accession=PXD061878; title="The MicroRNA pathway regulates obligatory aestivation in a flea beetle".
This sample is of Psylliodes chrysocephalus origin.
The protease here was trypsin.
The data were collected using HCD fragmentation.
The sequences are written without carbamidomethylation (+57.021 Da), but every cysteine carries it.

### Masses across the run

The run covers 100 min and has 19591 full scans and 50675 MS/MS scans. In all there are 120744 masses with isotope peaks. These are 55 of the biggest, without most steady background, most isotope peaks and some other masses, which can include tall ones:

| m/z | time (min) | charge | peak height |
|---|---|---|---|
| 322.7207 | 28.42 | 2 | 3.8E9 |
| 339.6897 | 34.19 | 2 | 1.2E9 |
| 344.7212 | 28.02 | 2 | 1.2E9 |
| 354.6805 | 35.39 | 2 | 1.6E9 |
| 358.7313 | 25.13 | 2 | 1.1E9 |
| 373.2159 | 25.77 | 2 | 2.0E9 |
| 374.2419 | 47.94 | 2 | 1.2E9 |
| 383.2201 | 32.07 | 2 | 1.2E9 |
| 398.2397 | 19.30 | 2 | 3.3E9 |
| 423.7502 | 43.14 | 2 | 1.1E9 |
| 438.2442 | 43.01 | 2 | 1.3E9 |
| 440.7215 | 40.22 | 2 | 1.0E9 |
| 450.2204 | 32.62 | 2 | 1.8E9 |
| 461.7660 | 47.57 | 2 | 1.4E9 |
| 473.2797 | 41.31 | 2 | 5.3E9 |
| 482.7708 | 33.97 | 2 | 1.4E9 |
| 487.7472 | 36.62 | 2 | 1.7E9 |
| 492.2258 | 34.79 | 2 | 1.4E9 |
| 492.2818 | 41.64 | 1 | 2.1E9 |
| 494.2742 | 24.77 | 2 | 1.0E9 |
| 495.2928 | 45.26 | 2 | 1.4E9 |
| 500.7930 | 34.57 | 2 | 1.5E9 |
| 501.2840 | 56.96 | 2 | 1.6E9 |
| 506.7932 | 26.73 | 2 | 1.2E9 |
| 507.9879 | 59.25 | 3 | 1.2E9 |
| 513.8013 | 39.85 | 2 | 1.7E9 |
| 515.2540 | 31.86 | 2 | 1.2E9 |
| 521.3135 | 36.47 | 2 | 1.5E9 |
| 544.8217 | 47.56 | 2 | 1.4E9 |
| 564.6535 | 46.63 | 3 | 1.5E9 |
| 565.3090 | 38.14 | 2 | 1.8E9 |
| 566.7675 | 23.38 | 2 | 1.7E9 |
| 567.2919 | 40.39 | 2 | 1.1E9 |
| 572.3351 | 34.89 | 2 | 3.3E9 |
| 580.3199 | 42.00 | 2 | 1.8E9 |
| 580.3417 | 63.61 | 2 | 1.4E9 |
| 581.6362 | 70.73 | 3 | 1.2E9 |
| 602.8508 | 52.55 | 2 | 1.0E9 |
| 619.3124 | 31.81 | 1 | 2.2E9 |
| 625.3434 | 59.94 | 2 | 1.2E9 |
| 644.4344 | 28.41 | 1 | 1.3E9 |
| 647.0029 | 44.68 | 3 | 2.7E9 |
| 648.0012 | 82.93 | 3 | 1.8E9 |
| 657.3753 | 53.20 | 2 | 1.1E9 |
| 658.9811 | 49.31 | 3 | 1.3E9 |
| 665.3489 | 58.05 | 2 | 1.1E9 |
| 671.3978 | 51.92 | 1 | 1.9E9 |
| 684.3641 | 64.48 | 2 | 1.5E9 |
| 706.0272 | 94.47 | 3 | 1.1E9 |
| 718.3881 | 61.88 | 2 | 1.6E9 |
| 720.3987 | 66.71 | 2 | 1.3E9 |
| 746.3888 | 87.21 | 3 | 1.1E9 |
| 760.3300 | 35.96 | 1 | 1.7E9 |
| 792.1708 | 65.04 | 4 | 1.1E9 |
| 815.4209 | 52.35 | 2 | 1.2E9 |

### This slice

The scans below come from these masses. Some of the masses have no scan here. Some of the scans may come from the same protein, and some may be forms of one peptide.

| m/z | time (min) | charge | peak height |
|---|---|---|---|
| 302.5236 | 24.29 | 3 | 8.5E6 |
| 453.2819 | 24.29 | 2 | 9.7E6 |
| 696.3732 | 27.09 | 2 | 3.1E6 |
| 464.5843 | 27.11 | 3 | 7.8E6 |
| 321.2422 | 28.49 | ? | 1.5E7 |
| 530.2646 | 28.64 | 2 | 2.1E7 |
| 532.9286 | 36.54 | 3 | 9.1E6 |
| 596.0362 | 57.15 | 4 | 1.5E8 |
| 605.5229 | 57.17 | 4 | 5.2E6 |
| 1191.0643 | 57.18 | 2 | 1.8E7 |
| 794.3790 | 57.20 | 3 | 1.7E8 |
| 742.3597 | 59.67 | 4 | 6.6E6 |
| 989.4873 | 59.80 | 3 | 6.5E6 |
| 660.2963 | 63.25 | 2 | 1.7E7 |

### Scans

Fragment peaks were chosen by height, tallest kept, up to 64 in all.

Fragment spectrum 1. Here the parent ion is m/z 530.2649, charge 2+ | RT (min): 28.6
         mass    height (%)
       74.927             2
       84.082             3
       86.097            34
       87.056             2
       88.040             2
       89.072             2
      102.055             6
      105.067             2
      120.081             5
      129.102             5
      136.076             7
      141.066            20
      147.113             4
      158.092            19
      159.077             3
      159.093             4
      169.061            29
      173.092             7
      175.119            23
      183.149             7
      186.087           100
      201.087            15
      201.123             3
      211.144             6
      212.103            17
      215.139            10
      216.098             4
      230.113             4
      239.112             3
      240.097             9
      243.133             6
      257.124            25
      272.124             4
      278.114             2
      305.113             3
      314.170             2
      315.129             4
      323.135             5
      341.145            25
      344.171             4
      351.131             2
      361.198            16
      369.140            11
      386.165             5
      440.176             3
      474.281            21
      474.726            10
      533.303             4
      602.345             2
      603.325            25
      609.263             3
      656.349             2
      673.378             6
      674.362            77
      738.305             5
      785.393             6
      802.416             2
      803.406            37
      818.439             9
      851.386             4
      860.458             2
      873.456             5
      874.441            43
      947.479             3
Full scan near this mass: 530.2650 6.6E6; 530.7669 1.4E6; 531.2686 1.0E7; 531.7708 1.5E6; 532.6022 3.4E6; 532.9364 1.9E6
Peak annotations:
imm. L/I 86.097
imm. N 87.056
imm. E 102.055
a2 158.092
imm. W 159.093
b2-NH3 169.061
AE-CO internal 173.092
y1 175.119
b2 186.087
AE internal 201.087
Q[Deamidated]L-CO internal 215.139
b3-H2O 239.112
b3-NH3 240.097
Q[Deamidated]L internal 243.133
b3 257.124
AEA internal 272.124
AQ[Deamidated]L internal 314.170
NAE internal 315.129
y2-NH3 344.171
y2 361.198
b4-NH3 369.140
b4 386.165
b5-NH3 440.176
y3 474.281
y4 603.325
y5 674.362
y6-H2O 785.393
y6 803.406
y7 874.441
Possible identities:
1. ANAEAQ[Deamidated]LWR, probability 0.99

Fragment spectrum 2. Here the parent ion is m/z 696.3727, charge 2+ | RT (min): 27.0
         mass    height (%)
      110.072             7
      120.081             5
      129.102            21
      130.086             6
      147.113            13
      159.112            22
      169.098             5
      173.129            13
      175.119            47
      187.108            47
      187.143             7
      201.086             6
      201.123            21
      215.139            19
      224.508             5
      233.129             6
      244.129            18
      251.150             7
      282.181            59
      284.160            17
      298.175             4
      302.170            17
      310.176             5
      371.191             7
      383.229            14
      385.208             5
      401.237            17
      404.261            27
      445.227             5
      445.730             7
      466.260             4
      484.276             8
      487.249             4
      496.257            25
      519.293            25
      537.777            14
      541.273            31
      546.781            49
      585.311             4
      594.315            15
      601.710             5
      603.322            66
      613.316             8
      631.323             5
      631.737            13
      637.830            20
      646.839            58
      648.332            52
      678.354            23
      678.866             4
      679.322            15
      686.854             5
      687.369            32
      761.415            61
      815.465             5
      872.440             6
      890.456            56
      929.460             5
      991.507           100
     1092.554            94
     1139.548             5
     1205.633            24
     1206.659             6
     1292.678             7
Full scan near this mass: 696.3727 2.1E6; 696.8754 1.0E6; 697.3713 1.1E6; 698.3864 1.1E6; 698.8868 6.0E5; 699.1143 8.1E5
Peak annotations:
a2 159.112
b2-H2O 169.098
SL-CO internal 173.129
y1 175.119
b2 187.108
LT-CO internal 187.143
SL internal 201.123
LT internal 215.139
b3-H2O 282.181
SLT-H2O internal 284.160
SLT internal 302.170
b4-H2O 383.229
b4 401.237
y3 404.261
LTTQ[Deamidated] internal 445.227
y7++ 445.730
b5-H2O 484.276
y8-H2O++ 487.249
y8++ 496.257
y4 519.293
y9-H2O++ 537.777
y9++ 546.781
y10-H2O++ 594.315
y10++ 603.322
b6-H2O 613.316
b6 631.323
y11-H2O++ 637.830
y11++ 646.839
y5 648.332
parent-H2O++ 687.369
y6 761.415
y7-H2O 872.440
y7 890.456
y8 991.507
y9 1092.554
y10 1205.633
y11 1292.678
Possible identities:
1. VSLTTQ[Deamidated]LEDTKR, probability 0.99

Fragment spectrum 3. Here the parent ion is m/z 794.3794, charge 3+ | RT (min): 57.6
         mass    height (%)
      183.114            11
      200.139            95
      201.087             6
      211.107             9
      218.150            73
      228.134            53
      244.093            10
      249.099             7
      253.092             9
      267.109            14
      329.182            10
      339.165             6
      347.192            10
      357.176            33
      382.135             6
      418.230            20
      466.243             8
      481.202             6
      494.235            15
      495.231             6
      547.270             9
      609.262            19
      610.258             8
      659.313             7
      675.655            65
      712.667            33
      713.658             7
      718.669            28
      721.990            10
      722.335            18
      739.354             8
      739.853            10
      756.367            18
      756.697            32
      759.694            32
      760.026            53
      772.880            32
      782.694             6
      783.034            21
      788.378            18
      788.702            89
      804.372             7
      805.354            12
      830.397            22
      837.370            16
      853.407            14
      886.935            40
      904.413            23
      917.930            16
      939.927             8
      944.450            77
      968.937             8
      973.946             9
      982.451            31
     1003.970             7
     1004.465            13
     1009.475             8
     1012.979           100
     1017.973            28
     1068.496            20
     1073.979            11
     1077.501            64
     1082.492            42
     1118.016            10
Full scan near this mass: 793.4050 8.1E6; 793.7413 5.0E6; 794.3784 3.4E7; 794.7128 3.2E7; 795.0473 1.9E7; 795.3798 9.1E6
Peak annotations:
a2 200.139
EA internal 201.087
b2-NH3 211.107
y2 218.150
b2 228.134
EH-H2O internal 249.099
HD internal 253.092
EH internal 267.109
a3 329.182
b3-H2O 339.165
y3 347.192
b3 357.176
EHD internal 382.135
y4 418.230
a4 466.243
HDLD internal 481.202
b4 494.235
y5 547.270
b5 609.262
y11++ 659.313
y17+++ 675.655
y18+++ 718.669
b12++ 739.354
b12++ isotope 739.853
y19+++ 756.367
y19+++ isotope 756.697
y13++ 772.880
parent-H2O+++ 788.378
parent-NH3+++ 788.702
y7 805.354
y14++ 830.397
b7 837.370
b14++ 853.407
y15++ 886.935
b15++ 917.930
y16++ 944.450
b16-NH3++ 973.946
b16++ 982.451
y17-H2O++ 1003.970
y17-NH3++ 1004.465
y17++ 1012.979
b17++ 1017.973
y18-H2O++ 1068.496
b18-NH3++ 1073.979
y18++ 1077.501
b18++ 1082.492
b19++ 1118.016
Possible identities:
1. NLEHDLDNIREQVEEEAEAK, probability 0.99

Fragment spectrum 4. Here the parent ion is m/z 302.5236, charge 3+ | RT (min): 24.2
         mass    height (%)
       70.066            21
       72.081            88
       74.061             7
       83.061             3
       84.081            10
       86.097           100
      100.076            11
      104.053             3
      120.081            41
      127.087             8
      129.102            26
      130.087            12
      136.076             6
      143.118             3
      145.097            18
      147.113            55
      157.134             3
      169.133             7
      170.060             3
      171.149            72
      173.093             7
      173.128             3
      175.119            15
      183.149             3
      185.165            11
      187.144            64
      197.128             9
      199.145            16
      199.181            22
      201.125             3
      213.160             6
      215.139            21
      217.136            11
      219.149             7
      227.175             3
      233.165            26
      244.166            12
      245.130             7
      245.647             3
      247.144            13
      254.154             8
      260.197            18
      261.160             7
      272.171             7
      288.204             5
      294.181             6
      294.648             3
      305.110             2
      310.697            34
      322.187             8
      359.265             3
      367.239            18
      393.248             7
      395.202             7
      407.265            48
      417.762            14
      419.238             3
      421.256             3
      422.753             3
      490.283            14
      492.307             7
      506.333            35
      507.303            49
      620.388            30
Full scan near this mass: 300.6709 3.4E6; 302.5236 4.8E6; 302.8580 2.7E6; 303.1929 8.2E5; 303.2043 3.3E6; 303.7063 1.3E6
Peak annotations:
imm. T 74.061
imm. K-NH3 84.081
imm. L/I 86.097
imm. F 120.081
a2 145.097
b2 173.093
y1 175.119
y4++ 254.154
y5++ 310.697
y2 322.187
y6++ 367.239
y7++ 417.762
y4 507.303
y5 620.388
Possible identities:
1. ATLLGKFR, probability 0.99

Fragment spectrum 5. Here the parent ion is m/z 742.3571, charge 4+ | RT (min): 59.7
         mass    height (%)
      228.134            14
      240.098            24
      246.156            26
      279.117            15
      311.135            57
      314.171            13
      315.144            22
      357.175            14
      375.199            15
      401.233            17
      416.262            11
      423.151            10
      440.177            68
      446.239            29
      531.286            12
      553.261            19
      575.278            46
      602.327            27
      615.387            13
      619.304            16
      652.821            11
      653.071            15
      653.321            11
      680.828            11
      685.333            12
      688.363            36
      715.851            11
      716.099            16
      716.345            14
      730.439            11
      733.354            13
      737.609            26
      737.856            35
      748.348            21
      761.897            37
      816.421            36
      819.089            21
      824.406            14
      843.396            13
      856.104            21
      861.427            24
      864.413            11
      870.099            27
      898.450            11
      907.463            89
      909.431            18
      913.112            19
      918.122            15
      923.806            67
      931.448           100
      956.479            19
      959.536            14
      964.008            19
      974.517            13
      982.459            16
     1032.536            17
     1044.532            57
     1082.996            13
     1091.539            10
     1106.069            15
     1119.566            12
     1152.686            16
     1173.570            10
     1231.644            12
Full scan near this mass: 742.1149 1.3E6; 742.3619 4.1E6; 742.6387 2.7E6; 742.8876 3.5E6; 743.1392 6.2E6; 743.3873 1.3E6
Peak annotations:
b2 228.134
b3 357.175
y7++ 401.233
y3 416.262
y4 531.286
y5 602.327
y22++++ 653.071
y22++++ isotope 653.321
parent-H2O++++ 737.609
parent-NH3++++ 737.856
y15-NH3++ 864.413
b18++ 1082.996
Possible identities:
1. NLEHDLDN[Deamidated]IREQVEEEAEAKADIQR isolated at M+1, probability 0.30
2. NLEHDLDNIREQ[Deamidated]VEEEAEAKADIQR isolated at M+1, probability 0.10
3. NLEHDLDNIREQVEEEAEAKADIQR isolated at M+2, probability 0.10
4. anything else, probability 0.50
Deamidation and a 13C precursor both add about 1 Da.

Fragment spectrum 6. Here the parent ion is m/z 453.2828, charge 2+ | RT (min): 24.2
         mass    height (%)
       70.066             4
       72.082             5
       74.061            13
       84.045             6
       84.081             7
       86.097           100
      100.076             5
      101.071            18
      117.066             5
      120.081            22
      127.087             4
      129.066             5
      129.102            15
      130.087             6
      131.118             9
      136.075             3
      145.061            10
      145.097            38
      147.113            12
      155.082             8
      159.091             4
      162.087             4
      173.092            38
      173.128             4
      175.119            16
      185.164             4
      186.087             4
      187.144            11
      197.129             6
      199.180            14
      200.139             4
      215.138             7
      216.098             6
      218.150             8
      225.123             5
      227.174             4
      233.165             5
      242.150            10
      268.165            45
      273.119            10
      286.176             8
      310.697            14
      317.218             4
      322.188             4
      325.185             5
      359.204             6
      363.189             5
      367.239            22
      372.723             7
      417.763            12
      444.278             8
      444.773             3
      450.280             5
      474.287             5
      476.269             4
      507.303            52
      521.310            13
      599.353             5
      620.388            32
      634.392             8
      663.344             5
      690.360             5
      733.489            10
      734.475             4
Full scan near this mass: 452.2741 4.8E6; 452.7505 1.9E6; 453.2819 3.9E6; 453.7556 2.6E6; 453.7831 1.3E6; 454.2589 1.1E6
The same neutral mass as scan 4, in a different charge state and at about the same time. Recurring here: that scan's b2, y1, y2, y4, y5, y5++, y6++ and y7++.
Peak annotations:
imm. T 74.061
imm. K-NH3 84.081
imm. L/I 86.097
imm. F 120.081
a2 145.097
b2-H2O 155.082
b2 173.092
y1 175.119
TL-CO internal 187.144
TL-H2O internal 197.129
LL-CO internal 199.180
TL internal 215.138
LL internal 227.174
b3-H2O 268.165
b3 286.176
y5++ 310.697
y2 322.188
y6++ 367.239
y7++ 417.763
parent-H2O++ 444.278
parent-NH3++ 444.773
y3 450.280
y4 507.303
y5 620.388
Possible identities:
1. ATLLGKFR, probability 0.99
Likely also present: SGQLGFVAK (2+), giving b2 145.061, y1 147.113, y2 218.150, b3 273.119, y3 317.218, y5 521.310, y6 634.392

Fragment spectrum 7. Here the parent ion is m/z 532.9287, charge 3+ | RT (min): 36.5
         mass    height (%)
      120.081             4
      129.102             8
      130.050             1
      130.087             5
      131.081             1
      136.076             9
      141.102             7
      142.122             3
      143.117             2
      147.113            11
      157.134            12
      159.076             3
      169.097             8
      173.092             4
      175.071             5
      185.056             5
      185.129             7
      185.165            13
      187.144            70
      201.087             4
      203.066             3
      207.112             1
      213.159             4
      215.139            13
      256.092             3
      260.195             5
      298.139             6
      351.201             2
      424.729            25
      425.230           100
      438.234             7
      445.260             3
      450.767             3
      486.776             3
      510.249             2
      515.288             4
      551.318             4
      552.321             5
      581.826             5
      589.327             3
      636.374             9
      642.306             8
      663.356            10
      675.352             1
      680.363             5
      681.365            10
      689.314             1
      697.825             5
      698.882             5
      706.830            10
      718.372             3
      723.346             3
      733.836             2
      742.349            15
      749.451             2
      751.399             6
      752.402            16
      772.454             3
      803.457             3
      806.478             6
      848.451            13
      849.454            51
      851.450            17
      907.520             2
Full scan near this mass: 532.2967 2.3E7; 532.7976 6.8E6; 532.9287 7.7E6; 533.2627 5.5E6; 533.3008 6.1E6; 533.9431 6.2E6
Peak annotations:
y1-H2O 129.102
y1-NH3 130.087
y1 147.113
a2 157.134
b2 185.129
y5 589.327
y11++ 642.306
y12-H2O++ 697.825
y12++ 706.830
y6 718.372
y13-NH3++ 733.836
y13++ 742.349
Possible identities:
1. LAEAEETIESLNQK with a sodium ion in place of a proton (+21.982 Da); the site is not settled, probability 0.40
2. anything else, probability 0.60

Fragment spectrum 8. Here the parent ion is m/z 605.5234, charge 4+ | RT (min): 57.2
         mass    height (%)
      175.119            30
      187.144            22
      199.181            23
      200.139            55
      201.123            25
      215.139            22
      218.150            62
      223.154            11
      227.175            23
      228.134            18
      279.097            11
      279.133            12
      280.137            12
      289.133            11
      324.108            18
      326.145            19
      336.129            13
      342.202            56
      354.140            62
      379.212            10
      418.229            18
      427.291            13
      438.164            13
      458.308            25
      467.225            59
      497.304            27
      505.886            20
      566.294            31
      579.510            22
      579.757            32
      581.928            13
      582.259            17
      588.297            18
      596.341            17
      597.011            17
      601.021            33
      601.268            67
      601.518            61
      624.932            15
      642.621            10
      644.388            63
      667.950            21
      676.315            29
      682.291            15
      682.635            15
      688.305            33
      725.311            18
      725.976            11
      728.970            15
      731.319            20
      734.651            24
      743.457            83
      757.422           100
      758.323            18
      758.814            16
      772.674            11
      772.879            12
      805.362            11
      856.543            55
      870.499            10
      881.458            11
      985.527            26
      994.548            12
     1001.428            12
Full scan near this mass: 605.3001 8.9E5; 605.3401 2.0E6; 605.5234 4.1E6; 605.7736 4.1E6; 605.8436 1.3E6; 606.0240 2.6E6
Against scan 3, this peptide measures about 37.95 Da heavier. The peaks in common include that scan's b2, y2, y4, y7 and y13++. Shifted by that mass, divided by the ion's charge: that scan's b12++ to 758.323, b16++ to 1001.428, y17+++ to 688.305, y18+++ to 731.319.
Peak annotations:
a2 200.139
y2-NH3 201.123
y2 218.150
b2 228.134
b5++ 324.108
y4 418.229
b7++ 438.164
b12+++ 505.886
b14+++ 581.928
b14+++ isotope 582.259
parent-H2O++++ 601.021
parent-NH3++++ 601.268
parent-NH3++++ isotope 601.518
b15+++ 624.932
y16+++ 642.621
b16+++ 667.950
y6 676.315
y17+++ 688.305
y18+++ 731.319
b18+++ 734.651
b12++ 758.323
y13++ 772.879
y7 805.362
b16++ 1001.428
Possible identities:
1. NLEHDLDNIREQVEEEAEAK with a calcium ion in place of two protons (+37.947 Da); the site is not settled, probability 0.90

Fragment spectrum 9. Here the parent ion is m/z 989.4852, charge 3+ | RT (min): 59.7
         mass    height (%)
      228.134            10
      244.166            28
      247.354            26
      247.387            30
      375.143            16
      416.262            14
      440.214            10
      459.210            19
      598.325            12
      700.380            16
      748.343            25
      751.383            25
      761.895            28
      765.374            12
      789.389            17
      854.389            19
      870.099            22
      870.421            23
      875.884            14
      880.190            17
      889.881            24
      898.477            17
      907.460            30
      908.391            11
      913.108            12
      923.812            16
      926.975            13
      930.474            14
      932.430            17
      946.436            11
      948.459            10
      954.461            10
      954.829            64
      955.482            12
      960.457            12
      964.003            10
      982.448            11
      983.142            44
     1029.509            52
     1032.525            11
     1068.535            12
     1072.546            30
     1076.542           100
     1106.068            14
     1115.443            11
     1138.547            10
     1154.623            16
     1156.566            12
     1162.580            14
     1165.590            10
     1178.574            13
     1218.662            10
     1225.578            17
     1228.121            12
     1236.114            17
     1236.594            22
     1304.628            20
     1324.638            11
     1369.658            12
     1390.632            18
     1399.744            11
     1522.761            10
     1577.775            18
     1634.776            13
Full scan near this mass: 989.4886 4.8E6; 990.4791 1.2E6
Peak annotations:
b2 228.134
y3 416.262
y23+++ 913.108
b16++ 982.448
parent-NH3+++ 983.142
y20++ 1178.574
y21++ 1236.114
y22++ 1304.628
Possible identities:
1. NLEHDLDNIREQVEEEAEAKADIQR isolated at M+2, probability 0.80
2. anything else, probability 0.20

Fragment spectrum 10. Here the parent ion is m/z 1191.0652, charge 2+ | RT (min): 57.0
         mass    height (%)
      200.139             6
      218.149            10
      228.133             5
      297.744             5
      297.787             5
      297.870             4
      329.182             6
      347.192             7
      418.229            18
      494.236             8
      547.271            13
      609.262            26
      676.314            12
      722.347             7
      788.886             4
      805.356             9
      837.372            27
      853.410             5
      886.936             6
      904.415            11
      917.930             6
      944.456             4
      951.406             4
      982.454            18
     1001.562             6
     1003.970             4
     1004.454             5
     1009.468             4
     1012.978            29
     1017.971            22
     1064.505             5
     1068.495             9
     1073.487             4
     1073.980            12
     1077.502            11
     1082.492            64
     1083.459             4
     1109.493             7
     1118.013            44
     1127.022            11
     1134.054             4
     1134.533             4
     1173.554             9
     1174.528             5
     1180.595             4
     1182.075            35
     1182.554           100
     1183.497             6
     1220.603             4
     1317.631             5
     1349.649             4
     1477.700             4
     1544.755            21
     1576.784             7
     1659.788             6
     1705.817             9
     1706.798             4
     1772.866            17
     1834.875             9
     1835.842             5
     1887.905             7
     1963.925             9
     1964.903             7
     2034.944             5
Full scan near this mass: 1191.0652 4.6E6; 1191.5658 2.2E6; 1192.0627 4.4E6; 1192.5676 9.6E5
Same neutral mass as scan 3, at another charge. Recurring here: scan 3's y3, y4, y5, y7, y15++, y16++, y17++ and y18++.
Peak annotations:
a2 200.139
y2 218.149
b2 228.133
a3 329.182
y3 347.192
y4 418.229
b4 494.236
y5 547.271
b5 609.262
y6 676.314
b6 722.347
b13++ 788.886
y7 805.356
b7 837.372
b14++ 853.410
y15++ 886.936
y8 904.415
b15++ 917.930
y16++ 944.456
b8 951.406
b16++ 982.454
y17-H2O++ 1003.970
b17-NH3++ 1009.468
y17++ 1012.978
b17++ 1017.971
b9 1064.505
y18-H2O++ 1068.495
b18-H2O++ 1073.487
b18-NH3++ 1073.980
y18++ 1077.502
b18++ 1082.492
b19-NH3++ 1109.493
b19++ 1118.013
y19++ 1134.054
parent-NH3++ 1182.554
b10 1220.603
y11 1317.631
b11 1349.649
b12 1477.700
y13 1544.755
b13 1576.784
y14 1659.788
b14 1705.817
y15 1772.866
b15 1834.875
y16 1887.905
b17 2034.944
Possible identities:
1. NLEHDLDNIREQVEEEAEAK, probability 0.99

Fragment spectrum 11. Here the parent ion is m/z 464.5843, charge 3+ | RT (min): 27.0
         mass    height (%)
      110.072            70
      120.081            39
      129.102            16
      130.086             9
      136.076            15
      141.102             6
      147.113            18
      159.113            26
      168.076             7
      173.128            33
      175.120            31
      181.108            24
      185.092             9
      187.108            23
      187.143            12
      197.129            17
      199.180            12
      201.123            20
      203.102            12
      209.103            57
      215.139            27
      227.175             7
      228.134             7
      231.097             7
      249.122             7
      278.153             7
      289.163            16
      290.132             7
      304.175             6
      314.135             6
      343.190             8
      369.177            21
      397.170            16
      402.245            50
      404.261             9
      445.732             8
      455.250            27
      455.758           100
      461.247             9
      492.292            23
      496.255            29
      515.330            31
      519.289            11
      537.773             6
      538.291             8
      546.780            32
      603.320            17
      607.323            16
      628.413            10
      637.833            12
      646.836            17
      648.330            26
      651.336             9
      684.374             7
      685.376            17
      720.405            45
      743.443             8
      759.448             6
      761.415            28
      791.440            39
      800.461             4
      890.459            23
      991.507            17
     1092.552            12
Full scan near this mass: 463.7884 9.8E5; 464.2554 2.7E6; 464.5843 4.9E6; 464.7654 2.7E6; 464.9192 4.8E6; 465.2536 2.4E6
The same neutral mass as scan 2, in a different charge state and at about the same time. Shared peaks include scan 2's y7, y7++, y8, y8++, y9, y9++, y10++ and y11++.
Peak annotations:
a2 159.113
y1 175.120
b2 187.108
y3 404.261
y7++ 445.732
y8++ 496.255
y4 519.289
y9-H2O++ 537.773
y9++ 546.780
y10++ 603.320
y11-H2O++ 637.833
y11++ 646.836
y5 648.330
y6 761.415
y7 890.459
y8 991.507
y9 1092.552
Possible identities:
1. VSLTTQ[Deamidated]LEDTKR, probability 0.99

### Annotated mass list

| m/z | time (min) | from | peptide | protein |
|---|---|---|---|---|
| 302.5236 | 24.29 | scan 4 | ATLLGKFR | Myosin heavy chain, muscle (A0A9P0CBR1) |
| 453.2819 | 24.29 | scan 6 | ATLLGKFR | Myosin heavy chain, muscle (A0A9P0CBR1) |
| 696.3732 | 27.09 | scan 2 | VSLTTQ[Deamidated]LEDTKR | Myosin heavy chain, muscle (A0A9P0CBR1) |
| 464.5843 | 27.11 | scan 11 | VSLTTQ[Deamidated]LEDTKR | Myosin heavy chain, muscle (A0A9P0CBR1) |
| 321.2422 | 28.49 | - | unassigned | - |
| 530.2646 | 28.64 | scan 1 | ANAEAQ[Deamidated]LWR | Myosin heavy chain, muscle (A0A9P0CBR1) |
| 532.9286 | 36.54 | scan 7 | LAEAEETIESLNQK with a sodium ion in place of a proton (+21.982 Da) (unlocalised) (only a guess) | Myosin heavy chain, muscle (A0A9P0CBR1), if the peptide is right |
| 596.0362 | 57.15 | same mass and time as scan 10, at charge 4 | NLEHDLDNIREQVEEEAEAK | Myosin heavy chain, muscle (A0A9P0CBR1) |
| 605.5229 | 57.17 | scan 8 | NLEHDLDNIREQVEEEAEAK with a calcium ion in place of two protons (+37.947 Da); the site is not settled | Myosin heavy chain, muscle (A0A9P0CBR1) |
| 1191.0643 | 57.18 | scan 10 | NLEHDLDNIREQVEEEAEAK | Myosin heavy chain, muscle (A0A9P0CBR1) |
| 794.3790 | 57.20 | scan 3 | NLEHDLDNIREQVEEEAEAK | Myosin heavy chain, muscle (A0A9P0CBR1) |
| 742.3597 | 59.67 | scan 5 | NLEHDLDN[Deamidated]IREQVEEEAEAKADIQR isolated at M+1 (only a guess) | Myosin heavy chain, muscle (A0A9P0CBR1), if the peptide is right |
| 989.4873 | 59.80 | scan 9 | NLEHDLDNIREQVEEEAEAKADIQR isolated at M+2 (uncertain) | Myosin heavy chain, muscle (A0A9P0CBR1), if the peptide is right |
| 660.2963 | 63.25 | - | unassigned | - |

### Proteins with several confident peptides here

- Scans 1, 2, 3, 4, 6, 8, 10 and 11: 4 peptides of Myosin heavy chain, muscle (PSYICH_LOCUS1747, A0A9P0CBR1). These scans cover residues 1303-1314, 1324-1351 and 1361-1369 of its 1962 residues. Scans 5, 7 and 9 may belong here too.